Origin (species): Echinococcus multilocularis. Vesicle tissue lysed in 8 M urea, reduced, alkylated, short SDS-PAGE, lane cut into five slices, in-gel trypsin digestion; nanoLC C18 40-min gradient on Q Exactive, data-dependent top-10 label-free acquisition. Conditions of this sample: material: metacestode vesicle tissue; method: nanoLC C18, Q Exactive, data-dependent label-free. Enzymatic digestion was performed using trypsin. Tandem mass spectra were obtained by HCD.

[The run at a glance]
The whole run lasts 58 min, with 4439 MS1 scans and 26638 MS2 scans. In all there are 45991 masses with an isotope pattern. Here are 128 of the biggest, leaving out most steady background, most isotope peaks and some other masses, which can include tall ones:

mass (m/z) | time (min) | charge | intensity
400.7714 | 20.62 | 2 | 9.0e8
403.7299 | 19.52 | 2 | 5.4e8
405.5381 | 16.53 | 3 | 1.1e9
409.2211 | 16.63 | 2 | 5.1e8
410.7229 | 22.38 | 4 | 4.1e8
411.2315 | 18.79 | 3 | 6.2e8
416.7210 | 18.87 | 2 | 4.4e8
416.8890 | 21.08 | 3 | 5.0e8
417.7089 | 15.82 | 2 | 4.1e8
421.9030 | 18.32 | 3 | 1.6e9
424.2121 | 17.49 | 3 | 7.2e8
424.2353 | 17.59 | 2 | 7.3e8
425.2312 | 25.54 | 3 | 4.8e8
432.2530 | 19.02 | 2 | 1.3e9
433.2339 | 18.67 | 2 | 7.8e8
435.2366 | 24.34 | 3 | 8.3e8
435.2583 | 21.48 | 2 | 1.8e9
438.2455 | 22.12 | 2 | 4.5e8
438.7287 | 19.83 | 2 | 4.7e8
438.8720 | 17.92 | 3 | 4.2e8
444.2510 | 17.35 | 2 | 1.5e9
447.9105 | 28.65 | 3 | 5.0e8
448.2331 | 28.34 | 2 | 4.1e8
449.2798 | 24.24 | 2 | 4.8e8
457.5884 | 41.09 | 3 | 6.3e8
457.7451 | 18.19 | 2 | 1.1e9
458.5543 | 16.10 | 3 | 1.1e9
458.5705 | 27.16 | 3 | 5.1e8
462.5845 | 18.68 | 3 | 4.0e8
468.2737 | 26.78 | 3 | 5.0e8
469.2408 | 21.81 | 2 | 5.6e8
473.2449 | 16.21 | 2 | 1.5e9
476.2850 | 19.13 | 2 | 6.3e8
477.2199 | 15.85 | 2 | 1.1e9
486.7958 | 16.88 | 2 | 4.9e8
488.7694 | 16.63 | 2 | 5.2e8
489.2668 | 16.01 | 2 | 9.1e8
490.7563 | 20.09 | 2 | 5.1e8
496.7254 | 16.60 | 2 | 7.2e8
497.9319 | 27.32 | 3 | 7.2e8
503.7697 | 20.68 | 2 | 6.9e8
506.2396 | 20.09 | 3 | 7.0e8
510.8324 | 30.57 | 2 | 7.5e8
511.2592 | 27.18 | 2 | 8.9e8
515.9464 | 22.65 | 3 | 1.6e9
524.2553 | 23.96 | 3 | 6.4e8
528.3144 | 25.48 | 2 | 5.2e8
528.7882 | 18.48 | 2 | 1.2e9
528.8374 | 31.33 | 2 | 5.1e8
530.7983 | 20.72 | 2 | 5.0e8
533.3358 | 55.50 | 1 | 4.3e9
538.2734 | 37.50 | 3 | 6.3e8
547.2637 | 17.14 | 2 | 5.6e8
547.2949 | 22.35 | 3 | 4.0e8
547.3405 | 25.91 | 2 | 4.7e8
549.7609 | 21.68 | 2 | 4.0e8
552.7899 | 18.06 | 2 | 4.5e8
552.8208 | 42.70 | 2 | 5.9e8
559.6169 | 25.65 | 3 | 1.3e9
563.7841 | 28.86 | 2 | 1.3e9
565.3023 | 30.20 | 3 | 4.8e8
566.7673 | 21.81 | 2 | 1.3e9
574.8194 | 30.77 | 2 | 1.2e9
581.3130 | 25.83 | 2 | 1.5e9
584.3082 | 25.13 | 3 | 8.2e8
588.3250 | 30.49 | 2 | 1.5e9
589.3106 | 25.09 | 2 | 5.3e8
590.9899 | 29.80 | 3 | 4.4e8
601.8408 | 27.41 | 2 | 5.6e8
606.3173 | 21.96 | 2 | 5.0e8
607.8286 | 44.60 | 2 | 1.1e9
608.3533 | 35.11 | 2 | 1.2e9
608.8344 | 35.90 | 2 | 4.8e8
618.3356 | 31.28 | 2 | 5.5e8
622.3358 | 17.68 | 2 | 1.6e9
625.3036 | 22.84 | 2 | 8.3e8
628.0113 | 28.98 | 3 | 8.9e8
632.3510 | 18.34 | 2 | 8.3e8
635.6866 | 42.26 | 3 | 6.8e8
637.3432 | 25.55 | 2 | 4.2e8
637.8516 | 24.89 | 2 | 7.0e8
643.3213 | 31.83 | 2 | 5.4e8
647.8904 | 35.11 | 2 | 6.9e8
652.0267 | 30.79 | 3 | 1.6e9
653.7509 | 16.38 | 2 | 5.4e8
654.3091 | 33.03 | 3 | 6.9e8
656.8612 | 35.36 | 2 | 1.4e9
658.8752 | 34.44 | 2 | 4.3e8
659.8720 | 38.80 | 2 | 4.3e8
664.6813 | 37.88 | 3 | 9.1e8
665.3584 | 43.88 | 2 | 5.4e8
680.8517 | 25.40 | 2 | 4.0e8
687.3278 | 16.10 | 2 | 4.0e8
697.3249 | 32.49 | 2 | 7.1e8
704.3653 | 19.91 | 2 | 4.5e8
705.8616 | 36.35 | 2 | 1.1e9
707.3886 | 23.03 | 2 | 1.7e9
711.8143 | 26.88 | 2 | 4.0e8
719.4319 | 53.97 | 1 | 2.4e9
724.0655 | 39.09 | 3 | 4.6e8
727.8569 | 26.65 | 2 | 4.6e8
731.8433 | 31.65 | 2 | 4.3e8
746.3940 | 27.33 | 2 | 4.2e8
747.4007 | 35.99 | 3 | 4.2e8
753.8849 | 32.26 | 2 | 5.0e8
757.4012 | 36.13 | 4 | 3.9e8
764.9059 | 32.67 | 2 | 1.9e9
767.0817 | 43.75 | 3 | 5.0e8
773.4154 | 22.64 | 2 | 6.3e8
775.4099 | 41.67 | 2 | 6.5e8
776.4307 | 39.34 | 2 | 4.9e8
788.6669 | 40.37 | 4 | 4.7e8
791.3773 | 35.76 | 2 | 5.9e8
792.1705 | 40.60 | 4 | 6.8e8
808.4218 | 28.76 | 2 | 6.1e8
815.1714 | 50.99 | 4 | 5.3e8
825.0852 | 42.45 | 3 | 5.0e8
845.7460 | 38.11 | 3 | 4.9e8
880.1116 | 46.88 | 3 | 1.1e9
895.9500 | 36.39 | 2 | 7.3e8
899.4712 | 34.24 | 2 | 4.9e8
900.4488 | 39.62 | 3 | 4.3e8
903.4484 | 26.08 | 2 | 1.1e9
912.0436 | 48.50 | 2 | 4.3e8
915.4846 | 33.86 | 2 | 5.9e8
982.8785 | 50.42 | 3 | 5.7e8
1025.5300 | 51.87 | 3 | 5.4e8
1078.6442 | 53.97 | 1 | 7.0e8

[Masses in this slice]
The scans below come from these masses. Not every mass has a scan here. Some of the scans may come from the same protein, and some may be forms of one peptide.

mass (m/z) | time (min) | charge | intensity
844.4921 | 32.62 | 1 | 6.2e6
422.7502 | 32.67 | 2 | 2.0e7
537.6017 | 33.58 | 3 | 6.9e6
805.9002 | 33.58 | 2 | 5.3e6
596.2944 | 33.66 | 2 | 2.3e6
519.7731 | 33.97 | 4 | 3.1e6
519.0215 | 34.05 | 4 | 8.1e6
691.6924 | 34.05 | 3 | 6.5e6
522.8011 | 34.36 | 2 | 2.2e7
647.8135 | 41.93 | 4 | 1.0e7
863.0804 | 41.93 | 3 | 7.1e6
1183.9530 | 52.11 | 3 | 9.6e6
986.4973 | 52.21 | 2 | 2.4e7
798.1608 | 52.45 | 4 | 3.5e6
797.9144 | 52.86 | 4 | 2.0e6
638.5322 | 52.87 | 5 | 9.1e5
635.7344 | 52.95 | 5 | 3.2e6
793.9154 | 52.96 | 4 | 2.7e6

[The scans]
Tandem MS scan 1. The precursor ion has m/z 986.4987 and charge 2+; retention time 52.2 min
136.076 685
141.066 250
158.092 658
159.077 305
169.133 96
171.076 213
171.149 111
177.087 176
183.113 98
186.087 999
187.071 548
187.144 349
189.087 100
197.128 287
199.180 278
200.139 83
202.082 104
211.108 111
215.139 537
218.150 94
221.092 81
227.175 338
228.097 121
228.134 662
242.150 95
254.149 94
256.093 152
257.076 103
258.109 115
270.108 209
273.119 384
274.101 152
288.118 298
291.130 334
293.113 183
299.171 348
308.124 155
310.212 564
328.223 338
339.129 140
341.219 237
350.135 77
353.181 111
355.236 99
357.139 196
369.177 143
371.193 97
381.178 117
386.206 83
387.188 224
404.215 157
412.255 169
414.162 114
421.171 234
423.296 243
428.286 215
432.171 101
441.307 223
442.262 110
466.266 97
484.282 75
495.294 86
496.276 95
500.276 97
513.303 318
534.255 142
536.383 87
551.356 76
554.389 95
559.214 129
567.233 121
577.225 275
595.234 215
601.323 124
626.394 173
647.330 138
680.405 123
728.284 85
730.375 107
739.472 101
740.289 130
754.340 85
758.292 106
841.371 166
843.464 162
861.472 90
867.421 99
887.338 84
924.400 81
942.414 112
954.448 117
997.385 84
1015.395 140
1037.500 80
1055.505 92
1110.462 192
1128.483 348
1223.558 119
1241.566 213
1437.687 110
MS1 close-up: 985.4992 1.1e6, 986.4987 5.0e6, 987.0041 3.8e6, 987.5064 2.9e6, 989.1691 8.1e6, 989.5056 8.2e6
Peptide: GETSGYYEQLLLTLLNAS (99%)
Fragment assignments:
Y immonium: 136.08
a(2): 159.08
y(2): 177.09
b(2): 187.07
b(3)-H2O: 270.11
y(3)-H2O: 273.12
y(3)-NH3: 274.10
b(3): 288.12
y(3): 291.13
internal LNA: 299.17
internal SGY: 308.12
internal LLT-H2O: 310.21
internal LLT: 328.22
internal LLN: 341.22
internal EQL-H2O: 353.18
internal QLL: 355.24
b(4)-H2O: 357.14
internal EQL: 371.19
y(4)-H2O: 386.21
y(4)-NH3: 387.19
y(4): 404.22
internal LLNA: 412.26
b(5)-H2O: 414.16
internal YEQ: 421.17
b(5): 432.17
internal LLLT: 441.31
internal TLLN: 442.26
y(5)-NH3: 500.28
internal YEQL: 534.26
b(6)-H2O: 577.23
b(6): 595.23
y(6)-NH3: 601.32
b(7)-H2O: 740.29
b(7): 758.29
b(8): 887.34
b(9)-H2O: 997.39
b(9): 1015.40
b(10)-H2O: 1110.46
b(10): 1128.48
b(11)-H2O: 1223.56
b(11): 1241.57
b(13)-H2O: 1437.69

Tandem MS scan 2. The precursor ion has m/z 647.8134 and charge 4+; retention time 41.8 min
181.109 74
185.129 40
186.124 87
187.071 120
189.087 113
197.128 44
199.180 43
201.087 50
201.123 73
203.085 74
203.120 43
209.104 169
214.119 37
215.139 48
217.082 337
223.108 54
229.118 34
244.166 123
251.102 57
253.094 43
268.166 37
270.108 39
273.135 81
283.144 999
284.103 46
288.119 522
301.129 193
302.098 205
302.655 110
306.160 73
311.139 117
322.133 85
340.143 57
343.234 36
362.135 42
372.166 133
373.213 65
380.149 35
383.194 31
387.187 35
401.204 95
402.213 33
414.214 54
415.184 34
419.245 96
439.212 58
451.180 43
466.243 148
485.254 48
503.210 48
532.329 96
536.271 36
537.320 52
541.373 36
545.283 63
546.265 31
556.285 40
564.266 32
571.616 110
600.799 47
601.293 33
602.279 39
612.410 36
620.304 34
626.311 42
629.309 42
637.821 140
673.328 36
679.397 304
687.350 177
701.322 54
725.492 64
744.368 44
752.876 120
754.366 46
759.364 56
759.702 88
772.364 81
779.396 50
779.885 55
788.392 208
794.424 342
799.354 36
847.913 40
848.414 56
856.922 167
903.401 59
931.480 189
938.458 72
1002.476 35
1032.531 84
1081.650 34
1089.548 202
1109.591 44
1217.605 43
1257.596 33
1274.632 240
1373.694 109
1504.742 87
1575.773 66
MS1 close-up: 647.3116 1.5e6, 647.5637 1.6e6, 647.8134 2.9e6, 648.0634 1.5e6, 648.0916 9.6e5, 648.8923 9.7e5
Peptide: FYSEALYHAMVGQGTHDFLLMR isolated at M+2 (99%)
Fragment assignments:
internal HA-CO: 181.11
internal AL: 185.13
internal SE-CO: 189.09
internal EA: 201.09
internal AM: 203.09
internal HA: 209.10
internal SE: 217.08
internal YS-CO: 223.11
internal YS: 251.10
internal HD: 253.09
internal SEA-H2O: 270.11
internal YH-CO: 273.14
a(2): 283.14
internal SEA: 288.12
internal YH: 301.13
y(2): 306.16
b(2): 311.14
internal HAM: 340.14
internal YSE-H2O: 362.14
internal YHA: 372.17
internal YSE: 380.15
internal SEAL: 401.20
y(3)-NH3: 402.21
internal LYH: 414.21
y(3): 419.25
internal HAMV: 439.21
internal YSEA: 451.18
y(7)(2+): 466.24
internal ALYH: 485.25
internal YHAM: 503.21
y(4): 532.33
y(9)-H2O(2+): 536.27
y(9)(2+): 545.28
y(15)(3+): 571.62
y(10)-NH3(2+): 600.80
y(11)-NH3(2+): 629.31
y(11)(2+): 637.82
y(5): 679.40
y(12)(2+): 687.35
y(13)-NH3(2+): 744.37
y(13)(2+): 752.88
y(20)(3+): 759.36
y(20)(3+) isotope: 759.70
y(14)-H2O(2+): 779.40
y(14)-NH3(2+): 779.89
y(14)(2+): 788.39
y(6): 794.42
y(15)-H2O(2+): 847.91
y(15)-NH3(2+): 848.41
y(15)(2+): 856.92
y(7): 931.48
y(16)(2+): 938.46
y(8): 1032.53
y(9): 1089.55
y(10): 1217.61
y(11)-NH3: 1257.60
y(11): 1274.63
y(12): 1373.69
y(13): 1504.74
y(14): 1575.77

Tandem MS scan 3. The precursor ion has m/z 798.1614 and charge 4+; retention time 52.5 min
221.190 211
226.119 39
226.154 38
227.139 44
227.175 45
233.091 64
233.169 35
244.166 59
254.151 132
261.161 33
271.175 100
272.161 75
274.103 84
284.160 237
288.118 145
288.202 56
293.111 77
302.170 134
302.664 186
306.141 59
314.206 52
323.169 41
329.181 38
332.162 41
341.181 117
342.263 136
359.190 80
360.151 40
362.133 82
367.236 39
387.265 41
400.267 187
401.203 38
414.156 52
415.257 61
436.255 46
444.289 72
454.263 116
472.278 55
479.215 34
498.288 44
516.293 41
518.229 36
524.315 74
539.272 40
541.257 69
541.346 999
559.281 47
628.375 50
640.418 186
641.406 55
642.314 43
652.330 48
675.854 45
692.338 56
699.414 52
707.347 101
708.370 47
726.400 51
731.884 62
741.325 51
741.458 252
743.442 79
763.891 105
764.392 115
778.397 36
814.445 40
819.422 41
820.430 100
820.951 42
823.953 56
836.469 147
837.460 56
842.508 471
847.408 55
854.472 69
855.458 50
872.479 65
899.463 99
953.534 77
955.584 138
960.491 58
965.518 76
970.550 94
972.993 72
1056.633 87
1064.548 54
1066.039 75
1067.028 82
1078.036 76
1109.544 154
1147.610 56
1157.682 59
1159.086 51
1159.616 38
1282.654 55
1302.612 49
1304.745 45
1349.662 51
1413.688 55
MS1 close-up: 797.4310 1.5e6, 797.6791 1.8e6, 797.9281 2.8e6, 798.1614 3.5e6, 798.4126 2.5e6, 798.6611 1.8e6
Peptide: SLISAISEAVSGEFSALLMAM(+15.99)VEHAIDRPK isolated at M+1 (90%) or SLISAISEAVSGEFSALLM(+15.99)AMVEHAIDRPK isolated at M+1 (5%)
Too few site-determining ions to place the modification firmly.
Fragment assignments (first sequence):
y(2)-H2O: 226.15
y(2)-NH3: 227.14
y(2): 244.17
internal ISA-H2O: 254.15
internal ISA: 272.16
internal SGE: 274.10
internal SEA: 288.12
internal FSA: 306.14
b(3): 314.21
internal SAIS: 359.19
y(3): 400.27
internal AISE: 401.20
b(5)-H2O: 454.26
b(5): 472.28
y(5): 628.38
y(6): 699.41
y(12)(2+): 707.35
y(13)(2+): 763.89
y(13)(2+) isotope: 764.39
y(14)(2+): 820.43
y(7): 836.47
b(9)-H2O: 854.47
b(9): 872.48
y(16)(2+): 899.46
b(10)-H2O: 953.53
y(8): 965.52
y(17)(2+): 972.99
y(19)(2+): 1066.04
y(20)(2+): 1109.54
y(10)-CH4SO: 1147.61
y(21)(2+): 1159.09
y(11): 1282.65
y(12): 1413.69

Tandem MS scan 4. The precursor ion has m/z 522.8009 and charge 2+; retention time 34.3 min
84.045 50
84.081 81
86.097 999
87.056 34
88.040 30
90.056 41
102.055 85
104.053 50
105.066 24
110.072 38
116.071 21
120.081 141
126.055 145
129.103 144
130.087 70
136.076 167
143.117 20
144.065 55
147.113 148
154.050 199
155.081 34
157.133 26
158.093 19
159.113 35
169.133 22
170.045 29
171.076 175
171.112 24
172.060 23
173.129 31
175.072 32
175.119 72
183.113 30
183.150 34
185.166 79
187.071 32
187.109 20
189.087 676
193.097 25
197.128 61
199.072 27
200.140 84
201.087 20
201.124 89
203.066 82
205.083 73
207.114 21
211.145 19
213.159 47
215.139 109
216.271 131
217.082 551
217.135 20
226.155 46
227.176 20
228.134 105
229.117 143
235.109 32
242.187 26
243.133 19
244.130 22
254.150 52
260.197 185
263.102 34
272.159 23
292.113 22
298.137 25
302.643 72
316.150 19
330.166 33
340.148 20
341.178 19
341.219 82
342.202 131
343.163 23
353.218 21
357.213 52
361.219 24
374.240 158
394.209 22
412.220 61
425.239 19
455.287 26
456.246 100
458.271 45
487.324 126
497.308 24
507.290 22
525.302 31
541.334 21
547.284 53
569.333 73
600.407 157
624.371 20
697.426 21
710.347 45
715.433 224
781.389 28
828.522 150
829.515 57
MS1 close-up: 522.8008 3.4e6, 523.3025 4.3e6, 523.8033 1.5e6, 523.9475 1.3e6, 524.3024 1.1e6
Peptide: SEIDLLNIK (99%)
Fragment assignments:
E-H2O immonium: 84.05
K-NH3 immonium: 84.08
L/I immonium: 86.10
N immonium: 87.06
D immonium: 88.04
E immonium: 102.06
y(1)-H2O: 129.10
y(1)-NH3: 130.09
y(1): 147.11
a(2): 189.09
b(2)-H2O: 199.07
internal LN-CO: 200.14
internal ID-CO: 201.12
internal EI-CO: 215.14
b(2): 217.08
internal LL: 227.18
internal LN: 228.13
internal ID: 229.12
y(2)-H2O: 242.19
internal EI: 243.13
y(2): 260.20
b(3): 330.17
internal LLN: 341.22
internal IDL: 342.20
y(3)-NH3: 357.21
y(3): 374.24
internal IDLL: 455.29
internal DLLN: 456.25
y(4): 487.32
y(5): 600.41
y(6)-H2O: 697.43
y(6): 715.43
y(7): 828.52

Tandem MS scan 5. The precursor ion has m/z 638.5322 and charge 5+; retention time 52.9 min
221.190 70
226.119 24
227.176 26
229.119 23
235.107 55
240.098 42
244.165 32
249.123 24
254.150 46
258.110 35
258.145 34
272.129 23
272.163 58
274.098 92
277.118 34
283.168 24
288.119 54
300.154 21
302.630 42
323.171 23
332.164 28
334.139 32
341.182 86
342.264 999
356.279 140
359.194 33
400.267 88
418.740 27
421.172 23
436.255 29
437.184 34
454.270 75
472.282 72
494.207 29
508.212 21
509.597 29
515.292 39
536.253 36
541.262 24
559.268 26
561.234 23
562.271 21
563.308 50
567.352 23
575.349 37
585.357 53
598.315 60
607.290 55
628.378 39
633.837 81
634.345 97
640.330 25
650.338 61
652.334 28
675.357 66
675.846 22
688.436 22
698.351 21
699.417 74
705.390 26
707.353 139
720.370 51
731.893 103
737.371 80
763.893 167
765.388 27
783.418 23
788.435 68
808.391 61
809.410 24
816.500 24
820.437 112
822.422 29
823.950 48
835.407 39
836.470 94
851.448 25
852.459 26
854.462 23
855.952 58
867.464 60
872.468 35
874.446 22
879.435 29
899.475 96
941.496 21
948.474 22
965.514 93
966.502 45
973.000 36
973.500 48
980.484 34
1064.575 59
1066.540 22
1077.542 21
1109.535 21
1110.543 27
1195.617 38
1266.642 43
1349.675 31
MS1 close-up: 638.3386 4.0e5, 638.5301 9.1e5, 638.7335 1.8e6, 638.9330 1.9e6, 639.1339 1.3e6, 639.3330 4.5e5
Peptide: SLISAISEAVSGEFSALLM(+15.99)AMVEHAIDRPK (99%)
Fragment assignments:
y(2): 244.17
internal AVS: 258.15
internal SEA: 288.12
internal EAV: 300.15
internal LM(+15.99)A: 332.16
internal GEF: 334.14
internal SAIS: 359.19
y(3): 400.27
y(7)(2+): 418.74
internal SGEF: 421.17
b(5)-H2O: 454.27
b(5): 472.28
y(13)(3+): 509.60
y(4): 515.29
b(6)-H2O: 567.35
b(6): 585.36
y(10)(2+): 598.32
y(5): 628.38
y(11)(2+): 633.84
y(12)-CH4SO(2+): 675.36
y(12)-H2O(2+): 698.35
y(6): 699.42
y(12)(2+): 707.35
y(13)-CH4SO(2+): 731.89
y(13)(2+): 763.89
b(8)-H2O: 783.42
y(14)-CH4SO(2+): 788.44
y(14)(2+): 820.44
y(15)-CH4SO(2+): 823.95
y(7): 836.47
b(9)-H2O: 854.46
y(15)(2+): 855.95
b(9): 872.47
y(16)(2+): 899.48
y(8)-NH3: 948.47
y(8): 965.51
y(17)(2+): 973.00
y(17)(2+) isotope: 973.50
y(9): 1064.58
y(20)(2+): 1109.54
y(10): 1195.62
y(11): 1266.64

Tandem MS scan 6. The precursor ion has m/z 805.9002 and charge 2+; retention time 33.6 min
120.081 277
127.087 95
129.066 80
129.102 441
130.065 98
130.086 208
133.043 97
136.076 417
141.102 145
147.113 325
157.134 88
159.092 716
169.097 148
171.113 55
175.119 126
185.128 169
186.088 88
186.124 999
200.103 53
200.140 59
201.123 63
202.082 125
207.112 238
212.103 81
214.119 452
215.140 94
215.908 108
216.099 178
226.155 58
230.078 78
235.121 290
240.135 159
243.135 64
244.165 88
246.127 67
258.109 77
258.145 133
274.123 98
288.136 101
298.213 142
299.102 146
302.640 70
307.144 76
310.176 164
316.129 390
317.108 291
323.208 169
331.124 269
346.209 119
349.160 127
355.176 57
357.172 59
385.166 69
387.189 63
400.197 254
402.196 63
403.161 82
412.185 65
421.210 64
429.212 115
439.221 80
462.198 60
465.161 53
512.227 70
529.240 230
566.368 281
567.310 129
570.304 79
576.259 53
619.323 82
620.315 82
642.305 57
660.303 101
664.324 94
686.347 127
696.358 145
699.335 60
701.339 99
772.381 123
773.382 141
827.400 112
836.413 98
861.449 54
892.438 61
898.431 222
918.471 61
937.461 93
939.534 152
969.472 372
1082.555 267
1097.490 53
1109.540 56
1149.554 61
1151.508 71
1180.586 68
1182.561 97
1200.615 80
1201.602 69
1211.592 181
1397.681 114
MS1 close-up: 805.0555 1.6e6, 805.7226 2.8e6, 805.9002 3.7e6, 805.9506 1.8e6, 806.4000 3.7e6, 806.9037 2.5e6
Peptide: NVWEIAAMEKEYK (99%)
Fragment assignments:
y(1)-H2O: 129.10
y(1)-NH3: 130.09
Y immonium: 136.08
y(1): 147.11
W immonium: 159.09
a(2): 186.12
b(2): 214.12
internal AAM: 274.12
y(2): 310.18
internal EKE: 387.19
b(3): 400.20
y(3)-H2O: 421.21
internal WEI: 429.21
y(3): 439.22
b(4): 529.24
y(4): 567.31
b(11)-H2O(2+): 642.31
y(5): 696.36
y(11)(2+): 699.34
y(6): 827.40
y(7): 898.43
y(8): 969.47
y(9): 1082.56
y(10): 1211.59
y(11): 1397.68

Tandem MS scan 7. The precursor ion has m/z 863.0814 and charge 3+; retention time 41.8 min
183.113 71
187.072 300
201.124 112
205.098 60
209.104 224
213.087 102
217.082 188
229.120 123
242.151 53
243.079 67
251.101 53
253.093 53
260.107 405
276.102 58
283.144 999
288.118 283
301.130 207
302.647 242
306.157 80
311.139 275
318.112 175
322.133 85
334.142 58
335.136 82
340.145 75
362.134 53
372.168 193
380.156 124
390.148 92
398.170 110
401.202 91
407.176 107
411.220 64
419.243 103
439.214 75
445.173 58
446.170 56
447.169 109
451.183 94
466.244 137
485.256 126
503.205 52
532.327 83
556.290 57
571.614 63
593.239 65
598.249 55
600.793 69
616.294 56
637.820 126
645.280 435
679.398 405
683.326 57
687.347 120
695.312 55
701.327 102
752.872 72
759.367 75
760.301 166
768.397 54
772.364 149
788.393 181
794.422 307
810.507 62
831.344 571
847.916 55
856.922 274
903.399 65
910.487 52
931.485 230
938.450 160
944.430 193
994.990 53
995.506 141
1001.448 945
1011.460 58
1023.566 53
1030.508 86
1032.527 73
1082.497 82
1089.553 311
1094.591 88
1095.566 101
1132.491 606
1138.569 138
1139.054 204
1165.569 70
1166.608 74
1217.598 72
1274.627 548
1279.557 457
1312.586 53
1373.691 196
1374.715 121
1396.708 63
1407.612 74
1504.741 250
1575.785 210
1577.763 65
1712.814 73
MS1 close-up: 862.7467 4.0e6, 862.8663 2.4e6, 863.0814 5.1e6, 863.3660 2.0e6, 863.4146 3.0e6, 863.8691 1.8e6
Peptide: FYSEALYHAMVGQGTHDFLLMR isolated at M+1 (99%)
Fragment assignments:
a(2): 283.14
internal SEA: 288.12
y(2): 306.16
b(2): 311.14
internal HAM: 340.15
internal YHA: 372.17
b(3)-H2O: 380.16
b(3): 398.17
internal SEAL: 401.20
y(3): 419.24
internal HAMV: 439.21
internal YSEA: 451.18
y(7)(2+): 466.24
internal YHAM: 503.21
y(4): 532.33
b(5): 598.25
y(10)-NH3(2+): 600.79
y(11)(2+): 637.82
y(5): 679.40
y(12)(2+): 687.35
y(13)(2+): 752.87
y(20)(3+): 759.37
y(14)(2+): 788.39
y(6): 794.42
y(15)-H2O(2+): 847.92
y(15)(2+): 856.92
y(7): 931.49
y(16)(2+): 938.45
y(17)(2+): 994.99
b(8): 1011.46
y(18)(2+): 1030.51
y(8): 1032.53
b(9): 1082.50
y(9): 1089.55
y(20)(2+): 1138.57
y(10): 1217.60
y(11): 1274.63
b(11): 1312.59
y(12): 1373.69
y(13): 1504.74
y(14): 1575.79
y(15): 1712.81

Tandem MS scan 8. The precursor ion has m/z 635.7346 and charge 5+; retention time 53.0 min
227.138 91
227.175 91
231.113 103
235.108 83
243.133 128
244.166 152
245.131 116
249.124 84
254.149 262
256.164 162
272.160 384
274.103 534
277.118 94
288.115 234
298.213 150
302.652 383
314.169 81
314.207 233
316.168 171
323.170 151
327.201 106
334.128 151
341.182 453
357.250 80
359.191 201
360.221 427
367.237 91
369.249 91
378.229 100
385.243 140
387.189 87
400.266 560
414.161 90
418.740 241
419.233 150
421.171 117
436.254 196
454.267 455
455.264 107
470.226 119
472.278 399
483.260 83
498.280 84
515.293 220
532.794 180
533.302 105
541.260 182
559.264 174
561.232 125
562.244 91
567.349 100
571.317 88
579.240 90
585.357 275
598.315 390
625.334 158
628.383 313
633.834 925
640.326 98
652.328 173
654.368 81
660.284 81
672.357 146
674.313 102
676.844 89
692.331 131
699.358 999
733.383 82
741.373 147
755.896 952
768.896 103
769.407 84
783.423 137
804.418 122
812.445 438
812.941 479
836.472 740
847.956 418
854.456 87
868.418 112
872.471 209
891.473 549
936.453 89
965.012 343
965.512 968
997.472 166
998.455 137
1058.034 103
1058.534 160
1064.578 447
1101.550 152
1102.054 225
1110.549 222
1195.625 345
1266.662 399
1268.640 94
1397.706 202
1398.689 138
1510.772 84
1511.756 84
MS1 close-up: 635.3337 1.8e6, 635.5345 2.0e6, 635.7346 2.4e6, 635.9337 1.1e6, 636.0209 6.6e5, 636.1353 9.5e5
Peptide: SLISAISEAVSGEFSALLMAMVEHAIDRPK isolated at M+2 (99%)
Fragment assignments:
y(2)-NH3: 227.14
internal LI: 227.18
internal FS: 235.11
y(2): 244.17
internal LM: 245.13
internal EF-CO: 249.12
internal ISA-H2O: 254.15
internal ISA: 272.16
internal SGE: 274.10
internal EF: 277.12
internal ALL: 298.21
b(3): 314.21
internal LMA: 316.17
internal SAIS: 359.19
internal LISA: 385.24
internal SEAV: 387.19
y(3): 400.27
y(7)(2+): 418.74
internal SGEF: 421.17
b(5)-H2O: 454.27
b(5): 472.28
y(8)(2+): 483.26
y(4): 515.29
y(9)(2+): 532.79
b(6)-H2O: 567.35
b(6): 585.36
y(10)(2+): 598.32
y(5): 628.38
y(11)(2+): 633.83
y(12)(2+): 699.36
y(13)(2+): 755.90
b(8)-H2O: 783.42
y(14)(2+): 812.45
y(14)(2+) isotope: 812.94
y(7): 836.47
y(15)(2+): 847.96
b(9)-H2O: 854.46
b(9): 872.47
y(16)(2+): 891.47
y(17)(2+): 965.01
y(8): 965.51
y(19)(2+): 1058.03
y(19)(2+) isotope: 1058.53
y(9): 1064.58
y(20)(2+): 1101.55
y(20)(2+) isotope: 1102.05
y(10): 1195.63
y(11): 1266.66
y(12): 1397.71
y(13): 1510.77

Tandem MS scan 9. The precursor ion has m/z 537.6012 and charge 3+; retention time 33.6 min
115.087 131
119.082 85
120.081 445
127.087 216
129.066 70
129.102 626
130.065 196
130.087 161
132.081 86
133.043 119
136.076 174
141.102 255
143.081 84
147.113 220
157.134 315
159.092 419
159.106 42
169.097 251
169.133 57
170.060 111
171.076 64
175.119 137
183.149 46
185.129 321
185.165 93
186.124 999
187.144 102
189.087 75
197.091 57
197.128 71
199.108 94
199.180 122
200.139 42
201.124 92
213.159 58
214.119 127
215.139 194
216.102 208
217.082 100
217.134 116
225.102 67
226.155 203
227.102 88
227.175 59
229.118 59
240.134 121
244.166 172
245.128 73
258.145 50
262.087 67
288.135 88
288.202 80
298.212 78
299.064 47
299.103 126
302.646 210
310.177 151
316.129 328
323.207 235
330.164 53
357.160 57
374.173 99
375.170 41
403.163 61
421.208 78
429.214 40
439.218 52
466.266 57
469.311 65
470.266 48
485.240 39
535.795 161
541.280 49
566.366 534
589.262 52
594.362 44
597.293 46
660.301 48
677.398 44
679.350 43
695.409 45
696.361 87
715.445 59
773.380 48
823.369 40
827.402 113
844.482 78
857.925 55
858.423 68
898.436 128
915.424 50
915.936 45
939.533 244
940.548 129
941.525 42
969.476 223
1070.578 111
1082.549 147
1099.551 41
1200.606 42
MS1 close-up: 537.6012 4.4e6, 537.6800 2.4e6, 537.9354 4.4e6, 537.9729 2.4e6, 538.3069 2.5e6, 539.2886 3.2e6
Same neutral mass as scan 6, at another charge and at about the same time. The peaks in common include scan 6's y(1), y(2), y(3), y(5), y(6), y(7), y(8) and y(9).
Peptide: NVWEIAAMEKEYK (99%)
Fragment assignments:
y(1)-H2O: 129.10
y(1)-NH3: 130.09
Y immonium: 136.08
y(1): 147.11
W immonium: 159.09
a(2): 186.12
b(2)-NH3: 197.09
b(2): 214.12
y(2): 310.18
internal AAME: 403.16
y(3)-H2O: 421.21
internal WEI: 429.21
y(3): 439.22
y(8)(2+): 485.24
y(10)-H2O(2+): 597.29
y(5): 696.36
y(6): 827.40
y(7): 898.44
b(8): 915.42
y(8): 969.48
y(9): 1082.55

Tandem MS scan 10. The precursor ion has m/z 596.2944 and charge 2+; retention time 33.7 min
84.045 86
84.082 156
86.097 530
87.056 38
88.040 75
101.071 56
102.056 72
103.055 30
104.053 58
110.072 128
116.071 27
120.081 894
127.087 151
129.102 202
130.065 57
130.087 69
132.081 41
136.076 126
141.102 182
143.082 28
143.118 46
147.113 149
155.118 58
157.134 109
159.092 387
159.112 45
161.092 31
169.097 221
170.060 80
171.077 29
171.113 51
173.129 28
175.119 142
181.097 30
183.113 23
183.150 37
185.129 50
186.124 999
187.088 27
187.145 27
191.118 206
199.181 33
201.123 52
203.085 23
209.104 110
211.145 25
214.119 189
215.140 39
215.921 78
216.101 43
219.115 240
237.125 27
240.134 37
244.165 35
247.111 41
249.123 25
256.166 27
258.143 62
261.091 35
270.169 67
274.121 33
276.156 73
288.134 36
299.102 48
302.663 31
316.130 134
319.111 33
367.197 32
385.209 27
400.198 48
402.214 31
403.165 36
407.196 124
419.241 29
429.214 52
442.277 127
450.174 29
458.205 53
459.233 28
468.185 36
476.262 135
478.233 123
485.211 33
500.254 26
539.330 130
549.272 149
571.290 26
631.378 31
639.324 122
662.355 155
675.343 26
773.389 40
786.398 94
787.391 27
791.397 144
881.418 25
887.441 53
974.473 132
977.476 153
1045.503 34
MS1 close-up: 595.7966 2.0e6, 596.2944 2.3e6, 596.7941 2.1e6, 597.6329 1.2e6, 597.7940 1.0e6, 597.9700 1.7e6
Peptide: NVWEIAAMEK isolated at M+1 (90%)
Fragment assignments:
E-H2O immonium: 84.05
K-NH3 immonium: 84.08
L/I immonium: 86.10
a(1): 87.06
E immonium: 102.06
M immonium: 104.05
y(1)-H2O: 129.10
y(1)-NH3: 130.09
y(1): 147.11
W immonium: 159.09
a(2): 186.12
b(2): 214.12
internal IAA: 256.17
y(2)-H2O: 258.14
internal AAM: 274.12
y(2): 276.16
internal EIAA: 385.21
b(3): 400.20
internal AAME: 403.17
y(3): 407.20
internal WEI: 429.21
y(4): 478.23
internal WEIA: 500.25
y(5): 549.27
y(6): 662.36
y(7)-H2O: 773.39
y(7): 791.40
y(8): 977.48

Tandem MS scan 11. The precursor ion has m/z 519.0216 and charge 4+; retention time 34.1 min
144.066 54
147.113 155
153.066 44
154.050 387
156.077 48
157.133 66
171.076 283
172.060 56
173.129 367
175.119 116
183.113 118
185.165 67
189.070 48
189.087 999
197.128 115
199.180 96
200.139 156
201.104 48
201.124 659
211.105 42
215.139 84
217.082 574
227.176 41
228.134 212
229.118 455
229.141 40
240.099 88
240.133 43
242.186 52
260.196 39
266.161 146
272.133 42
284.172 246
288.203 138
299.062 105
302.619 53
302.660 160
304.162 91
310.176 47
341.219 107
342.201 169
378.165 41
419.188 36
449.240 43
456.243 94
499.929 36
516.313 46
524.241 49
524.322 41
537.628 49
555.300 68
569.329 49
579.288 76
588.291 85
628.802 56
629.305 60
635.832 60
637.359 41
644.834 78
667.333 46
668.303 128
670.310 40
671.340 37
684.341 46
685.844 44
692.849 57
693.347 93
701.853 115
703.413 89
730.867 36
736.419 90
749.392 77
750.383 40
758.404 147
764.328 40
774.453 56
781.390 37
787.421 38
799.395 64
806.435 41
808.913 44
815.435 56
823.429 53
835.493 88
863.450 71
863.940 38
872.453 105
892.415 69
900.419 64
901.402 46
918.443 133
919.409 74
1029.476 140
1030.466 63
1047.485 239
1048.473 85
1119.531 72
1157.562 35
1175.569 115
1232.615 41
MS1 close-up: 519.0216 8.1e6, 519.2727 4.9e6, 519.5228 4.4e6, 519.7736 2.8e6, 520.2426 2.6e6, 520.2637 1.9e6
Peptide: SEIDLLNIKETFDRDHK (99%)
Fragment assignments:
y(1): 147.11
a(2): 189.09
b(2): 217.08
y(2)-H2O: 266.16
y(2): 284.17
internal LLN: 341.22
internal IDL: 342.20
internal ETF: 378.17
internal DLLN: 456.24
y(8)(2+): 524.24
y(4): 555.30
y(9)-H2O(2+): 579.29
y(9)(2+): 588.29
y(10)-H2O(2+): 635.83
y(10)(2+): 644.83
y(11)-H2O(2+): 692.85
y(11)-NH3(2+): 693.35
y(11)(2+): 701.85
y(12)-H2O(2+): 749.39
y(12)(2+): 758.40
y(6)-H2O: 799.40
y(13)-NH3(2+): 806.44
y(14)-H2O(2+): 863.45
y(14)-NH3(2+): 863.94
y(14)(2+): 872.45
y(7)-H2O: 900.42
y(7)-NH3: 901.40
y(7): 918.44
y(8)-H2O: 1029.48
y(8)-NH3: 1030.47
y(8): 1047.49
y(9)-H2O: 1157.56
y(9): 1175.57

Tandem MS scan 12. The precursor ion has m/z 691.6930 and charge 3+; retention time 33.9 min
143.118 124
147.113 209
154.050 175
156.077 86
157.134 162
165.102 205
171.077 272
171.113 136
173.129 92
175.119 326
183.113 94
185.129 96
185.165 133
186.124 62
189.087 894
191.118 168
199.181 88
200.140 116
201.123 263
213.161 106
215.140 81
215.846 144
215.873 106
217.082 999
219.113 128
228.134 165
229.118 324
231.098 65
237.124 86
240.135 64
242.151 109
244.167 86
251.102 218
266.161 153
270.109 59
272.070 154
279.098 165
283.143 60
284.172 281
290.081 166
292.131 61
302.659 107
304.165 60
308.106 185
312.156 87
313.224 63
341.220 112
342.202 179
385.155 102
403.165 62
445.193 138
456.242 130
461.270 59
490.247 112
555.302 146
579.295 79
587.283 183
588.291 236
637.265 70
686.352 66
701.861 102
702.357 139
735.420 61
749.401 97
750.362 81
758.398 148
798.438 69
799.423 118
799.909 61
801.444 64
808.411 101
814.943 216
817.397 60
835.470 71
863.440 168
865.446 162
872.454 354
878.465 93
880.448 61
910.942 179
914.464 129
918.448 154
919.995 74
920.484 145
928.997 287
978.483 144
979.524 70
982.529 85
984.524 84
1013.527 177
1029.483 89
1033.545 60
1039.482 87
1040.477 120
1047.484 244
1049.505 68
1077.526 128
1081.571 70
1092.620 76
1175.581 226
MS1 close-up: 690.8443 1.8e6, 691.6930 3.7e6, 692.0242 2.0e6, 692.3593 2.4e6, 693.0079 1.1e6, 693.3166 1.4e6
The same neutral mass as scan 11, at another charge and at about the same time. Shared peaks include scan 11's y(4), y(7), y(8), y(9), y(9)(2+), y(11)(2+), y(12)(2+) and y(14)(2+).
Peptide: SEIDLLNIKETFDRDHK (99%)
Fragment assignments:
y(1): 147.11
a(2): 189.09
b(2): 217.08
y(2)-H2O: 266.16
y(2): 284.17
b(3)-H2O: 312.16
internal LLN: 341.22
internal IDL: 342.20
b(4): 445.19
internal DLLN: 456.24
y(4): 555.30
y(9)(2+): 588.29
y(11)(2+): 701.86
y(11)(2+) isotope: 702.36
y(12)-H2O(2+): 749.40
y(12)(2+): 758.40
y(13)(2+): 814.94
y(6): 817.40
y(14)(2+): 872.45
y(7): 918.45
y(15)-H2O(2+): 920.00
y(15)-NH3(2+): 920.48
y(15)(2+): 929.00
y(8)-H2O: 1029.48
y(8): 1047.48
y(9): 1175.58

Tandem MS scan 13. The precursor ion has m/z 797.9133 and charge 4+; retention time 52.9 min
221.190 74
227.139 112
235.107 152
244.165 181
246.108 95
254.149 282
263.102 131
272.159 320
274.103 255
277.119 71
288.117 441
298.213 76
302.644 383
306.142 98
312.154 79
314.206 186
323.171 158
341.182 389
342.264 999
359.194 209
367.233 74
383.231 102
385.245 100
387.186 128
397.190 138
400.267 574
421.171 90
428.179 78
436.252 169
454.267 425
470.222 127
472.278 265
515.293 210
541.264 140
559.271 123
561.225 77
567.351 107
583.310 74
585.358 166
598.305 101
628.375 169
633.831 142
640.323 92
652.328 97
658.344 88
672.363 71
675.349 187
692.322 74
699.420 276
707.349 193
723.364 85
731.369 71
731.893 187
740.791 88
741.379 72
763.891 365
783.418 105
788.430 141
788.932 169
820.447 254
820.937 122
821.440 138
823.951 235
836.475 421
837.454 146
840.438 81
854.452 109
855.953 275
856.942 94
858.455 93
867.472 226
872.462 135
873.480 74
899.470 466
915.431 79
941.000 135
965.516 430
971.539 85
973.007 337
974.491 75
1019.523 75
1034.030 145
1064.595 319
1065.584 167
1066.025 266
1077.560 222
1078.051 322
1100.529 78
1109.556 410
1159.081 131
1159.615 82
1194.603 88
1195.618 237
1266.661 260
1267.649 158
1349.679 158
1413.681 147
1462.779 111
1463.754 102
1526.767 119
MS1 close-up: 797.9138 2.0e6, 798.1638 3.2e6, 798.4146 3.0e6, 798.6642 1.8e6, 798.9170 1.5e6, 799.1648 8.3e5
The same neutral mass as scan 5, in a different charge state and at about the same time. Recurring here: scan 5's y(11)(2+), y(12)(2+), y(13)(2+), y(14)(2+), y(15)(2+), y(16)(2+), y(17)(2+) and y(20)(2+).
Peptide: SLISAISEAVSGEFSALLM(+15.99)AMVEHAIDRPK (99%)
Fragment assignments:
y(2)-NH3: 227.14
internal FS: 235.11
y(2): 244.17
internal ISA-H2O: 254.15
internal ISA: 272.16
internal SGE: 274.10
internal EF: 277.12
internal SEA: 288.12
internal ALL: 298.21
internal FSA: 306.14
b(3): 314.21
internal SAIS: 359.19
b(4)-H2O: 383.23
internal LISA: 385.25
internal SEAV: 387.19
y(3): 400.27
internal SGEF: 421.17
b(5)-H2O: 454.27
b(5): 472.28
y(4): 515.29
b(6)-H2O: 567.35
b(6): 585.36
y(10)(2+): 598.31
y(5): 628.38
y(11)(2+): 633.83
y(12)-CH4SO(2+): 675.35
y(6): 699.42
y(12)(2+): 707.35
y(13)-CH4SO(2+): 731.89
y(13)(2+): 763.89
b(8)-H2O: 783.42
y(14)-CH4SO(2+): 788.43
y(14)-CH4SO(2+) isotope: 788.93
y(14)(2+): 820.45
y(15)-CH4SO(2+): 823.95
y(7): 836.48
b(9)-H2O: 854.45
y(15)(2+): 855.95
y(16)-CH4SO(2+): 867.47
b(9): 872.46
y(16)(2+): 899.47
y(17)-CH4SO(2+): 941.00
y(8): 965.52
b(10): 971.54
y(17)(2+): 973.01
y(19)-CH4SO(2+): 1034.03
y(9): 1064.60
y(19)(2+): 1066.03
y(20)-H2O(2+): 1100.53
y(20)(2+): 1109.56
y(21)(2+): 1159.08
y(22)(2+): 1194.60
y(10): 1195.62
y(11): 1266.66
y(12): 1413.68
y(13)-CH4SO: 1462.78
y(13): 1526.77

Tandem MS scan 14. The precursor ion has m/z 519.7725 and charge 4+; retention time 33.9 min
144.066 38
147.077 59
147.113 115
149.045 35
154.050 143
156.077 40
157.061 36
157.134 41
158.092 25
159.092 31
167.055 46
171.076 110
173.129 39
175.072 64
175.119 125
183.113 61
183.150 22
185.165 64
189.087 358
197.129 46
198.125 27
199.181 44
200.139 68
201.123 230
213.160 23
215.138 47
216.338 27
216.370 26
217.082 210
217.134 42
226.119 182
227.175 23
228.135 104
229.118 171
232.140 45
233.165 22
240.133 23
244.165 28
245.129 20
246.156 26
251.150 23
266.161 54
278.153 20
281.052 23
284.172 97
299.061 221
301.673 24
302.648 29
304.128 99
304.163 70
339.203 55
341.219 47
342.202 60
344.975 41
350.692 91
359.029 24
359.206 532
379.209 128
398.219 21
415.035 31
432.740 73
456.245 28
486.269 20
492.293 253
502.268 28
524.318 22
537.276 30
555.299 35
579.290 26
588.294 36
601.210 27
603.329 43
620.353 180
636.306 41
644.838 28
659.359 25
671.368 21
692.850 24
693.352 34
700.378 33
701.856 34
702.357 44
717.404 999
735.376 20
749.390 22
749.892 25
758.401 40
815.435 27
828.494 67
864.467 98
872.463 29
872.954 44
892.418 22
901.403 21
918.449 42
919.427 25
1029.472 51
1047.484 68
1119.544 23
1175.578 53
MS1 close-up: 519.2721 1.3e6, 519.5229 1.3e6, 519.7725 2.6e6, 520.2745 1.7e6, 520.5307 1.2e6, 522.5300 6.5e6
Peptide: SEIDLLNIKETFDRDHK isolated at M+3 (98%)
Fragment assignments:
y(1): 147.11
a(2): 189.09
b(2): 217.08
y(2)-H2O: 266.16
y(4)(2+): 278.15
y(2): 284.17
y(4): 555.30
y(9)-H2O(2+): 579.29
y(9)(2+): 588.29
y(10)(2+): 644.84
b(6): 671.37
y(11)-H2O(2+): 692.85
y(11)-NH3(2+): 693.35
y(11)(2+): 701.86
y(11)(2+) isotope: 702.36
y(12)-H2O(2+): 749.39
y(12)-NH3(2+): 749.89
y(12)(2+): 758.40
y(14)(2+): 872.46
y(7): 918.45
y(8)-H2O: 1029.47
y(8): 1047.48
y(9): 1175.58

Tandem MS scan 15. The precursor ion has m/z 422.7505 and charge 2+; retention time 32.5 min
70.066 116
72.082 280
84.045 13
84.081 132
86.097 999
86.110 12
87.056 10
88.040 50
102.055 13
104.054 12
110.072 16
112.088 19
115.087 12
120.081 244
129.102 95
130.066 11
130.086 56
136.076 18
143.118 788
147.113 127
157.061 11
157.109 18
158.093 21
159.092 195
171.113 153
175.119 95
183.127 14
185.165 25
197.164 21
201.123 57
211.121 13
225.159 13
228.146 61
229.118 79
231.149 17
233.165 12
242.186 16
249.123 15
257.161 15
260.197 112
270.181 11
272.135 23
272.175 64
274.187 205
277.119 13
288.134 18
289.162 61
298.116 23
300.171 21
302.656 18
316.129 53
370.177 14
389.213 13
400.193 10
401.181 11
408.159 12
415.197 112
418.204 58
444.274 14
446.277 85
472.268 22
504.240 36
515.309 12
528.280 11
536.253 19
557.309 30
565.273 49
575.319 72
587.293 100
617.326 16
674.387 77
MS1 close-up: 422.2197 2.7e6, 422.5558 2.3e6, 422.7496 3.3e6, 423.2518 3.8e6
Peptide: GLVEWIK (99%)
Fragment assignments:
V immonium: 72.08
E-H2O immonium: 84.05
K-NH3 immonium: 84.08
L/I immonium: 86.10
E immonium: 102.06
y(1)-H2O: 129.10
y(1)-NH3: 130.09
a(2): 143.12
y(1): 147.11
W immonium: 159.09
b(2): 171.11
internal VE-CO: 201.12
internal VE: 229.12
a(3): 242.19
y(2): 260.20
b(3): 270.18
internal WI-CO: 272.18
internal EW-CO: 288.13
internal EW-H2O: 298.12
internal WI: 300.17
internal EW: 316.13
internal VEW: 415.20
y(3): 446.28
internal LVEW: 528.28
y(4)-H2O: 557.31
y(4): 575.32
y(5): 674.39

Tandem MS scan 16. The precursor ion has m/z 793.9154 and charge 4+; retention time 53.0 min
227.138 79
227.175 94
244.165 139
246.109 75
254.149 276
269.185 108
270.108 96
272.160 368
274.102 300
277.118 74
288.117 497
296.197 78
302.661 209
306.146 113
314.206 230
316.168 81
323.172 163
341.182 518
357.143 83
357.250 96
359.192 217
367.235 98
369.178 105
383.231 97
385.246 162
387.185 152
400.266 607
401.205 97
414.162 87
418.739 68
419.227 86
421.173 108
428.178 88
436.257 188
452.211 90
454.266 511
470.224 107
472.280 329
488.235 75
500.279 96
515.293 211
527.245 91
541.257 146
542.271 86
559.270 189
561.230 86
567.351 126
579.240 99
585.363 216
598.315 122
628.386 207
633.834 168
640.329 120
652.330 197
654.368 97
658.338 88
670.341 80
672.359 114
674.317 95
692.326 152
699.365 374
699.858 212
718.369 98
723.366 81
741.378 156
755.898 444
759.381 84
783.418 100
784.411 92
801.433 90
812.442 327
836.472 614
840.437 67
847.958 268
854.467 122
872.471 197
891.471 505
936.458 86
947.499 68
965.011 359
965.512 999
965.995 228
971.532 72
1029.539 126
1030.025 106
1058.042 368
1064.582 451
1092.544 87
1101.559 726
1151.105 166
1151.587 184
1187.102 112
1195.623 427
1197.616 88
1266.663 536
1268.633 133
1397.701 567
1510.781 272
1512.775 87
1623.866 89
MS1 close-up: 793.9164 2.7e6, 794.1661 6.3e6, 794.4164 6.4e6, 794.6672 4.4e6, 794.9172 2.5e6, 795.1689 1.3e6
Against scan 13, the neutral mass is about 15.99 Da lighter. Recurring here: scan 13's y(5), y(7), y(8), y(9), y(10), y(10)(2+), y(11) and y(11)(2+). Moved by the same mass, divided by the ion's charge: scan 13's y(12) to 1397.70, y(13) to 1510.78, y(13)(2+) to 755.90, y(14)(2+) to 812.44, y(15)(2+) to 847.96.
Peptide: SLISAISEAVSGEFSALLMAMVEHAIDRPK (99%)
Fragment assignments:
y(2)-NH3: 227.14
internal LI: 227.18
y(2): 244.17
internal ISA-H2O: 254.15
internal SEA-H2O: 270.11
internal ISA: 272.16
internal SGE: 274.10
internal EF: 277.12
internal SEA: 288.12
b(3)-H2O: 296.20
internal FSA: 306.15
b(3): 314.21
internal LMA: 316.17
internal SAIS: 359.19
b(4)-H2O: 383.23
internal LISA: 385.25
internal SEAV: 387.19
y(3): 400.27
internal AISE: 401.21
y(7)(2+): 418.74
internal FSAL: 419.23
internal SGEF: 421.17
b(5)-H2O: 454.27
b(5): 472.28
y(4): 515.29
b(6)-H2O: 567.35
b(6): 585.36
y(10)(2+): 598.32
y(5): 628.39
y(11)(2+): 633.83
y(13)(2+): 755.90
b(8)-H2O: 783.42
b(8): 801.43
y(14)(2+): 812.44
y(7): 836.47
y(15)(2+): 847.96
b(9)-H2O: 854.47
b(9): 872.47
y(16)(2+): 891.47
y(8)-H2O: 947.50
y(17)(2+): 965.01
y(8): 965.51
b(10): 971.53
y(18)(2+): 1029.54
y(19)(2+): 1058.04
y(9): 1064.58
y(20)-H2O(2+): 1092.54
y(20)(2+): 1101.56
y(10): 1195.62
y(11): 1266.66
y(12): 1397.70
y(13): 1510.78
y(14): 1623.87

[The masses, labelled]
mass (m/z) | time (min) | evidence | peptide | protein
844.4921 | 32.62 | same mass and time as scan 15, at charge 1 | GLVEWIK | Annexin (A0A087W0H7)
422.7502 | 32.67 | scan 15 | GLVEWIK | Annexin (A0A087W0H7)
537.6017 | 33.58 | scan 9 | NVWEIAAMEKEYK | Annexin (A0A087W0H7)
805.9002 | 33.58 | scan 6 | NVWEIAAMEKEYK | Annexin (A0A087W0H7)
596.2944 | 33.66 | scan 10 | NVWEIAAMEK isolated at M+1 | Annexin (A0A087W0H7)
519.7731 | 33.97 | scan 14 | SEIDLLNIKETFDRDHK isolated at M+3 | Annexin (A0A087W0H7)
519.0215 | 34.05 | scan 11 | SEIDLLNIKETFDRDHK | Annexin (A0A087W0H7)
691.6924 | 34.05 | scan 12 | SEIDLLNIKETFDRDHK | Annexin (A0A087W0H7)
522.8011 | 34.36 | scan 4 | SEIDLLNIK | Annexin (A0A087W0H7)
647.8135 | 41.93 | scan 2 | FYSEALYHAMVGQGTHDFLLMR isolated at M+2 | Annexin (A0A087W0H7)
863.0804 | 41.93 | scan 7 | FYSEALYHAMVGQGTHDFLLMR isolated at M+1 | Annexin (A0A087W0H7)
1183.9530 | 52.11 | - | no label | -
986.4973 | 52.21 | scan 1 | GETSGYYEQLLLTLLNAS | Annexin (A0A087W0H7)
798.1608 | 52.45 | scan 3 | SLISAISEAVSGEFSALLMAM(+15.99)VEHAIDRPK isolated at M+1 (site uncertain) | Annexin (A0A087W0H7)
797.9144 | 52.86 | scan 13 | SLISAISEAVSGEFSALLM(+15.99)AMVEHAIDRPK | Annexin (A0A087W0H7)
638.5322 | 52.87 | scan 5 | SLISAISEAVSGEFSALLM(+15.99)AMVEHAIDRPK | Annexin (A0A087W0H7)
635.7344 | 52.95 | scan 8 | SLISAISEAVSGEFSALLMAMVEHAIDRPK isolated at M+2 | Annexin (A0A087W0H7)
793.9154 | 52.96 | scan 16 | SLISAISEAVSGEFSALLMAMVEHAIDRPK | Annexin (A0A087W0H7)

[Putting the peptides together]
- Scans 1, 2, 3, 4, 5, 6, 7, 8, 9, 10, 11, 12, 13, 14, 15 and 16: 8 peptides of Annexin (EmuJ_000193700, A0A087W0H7). These scans cover residues 238-250, 256-307 and 313-354 of its 354 residues.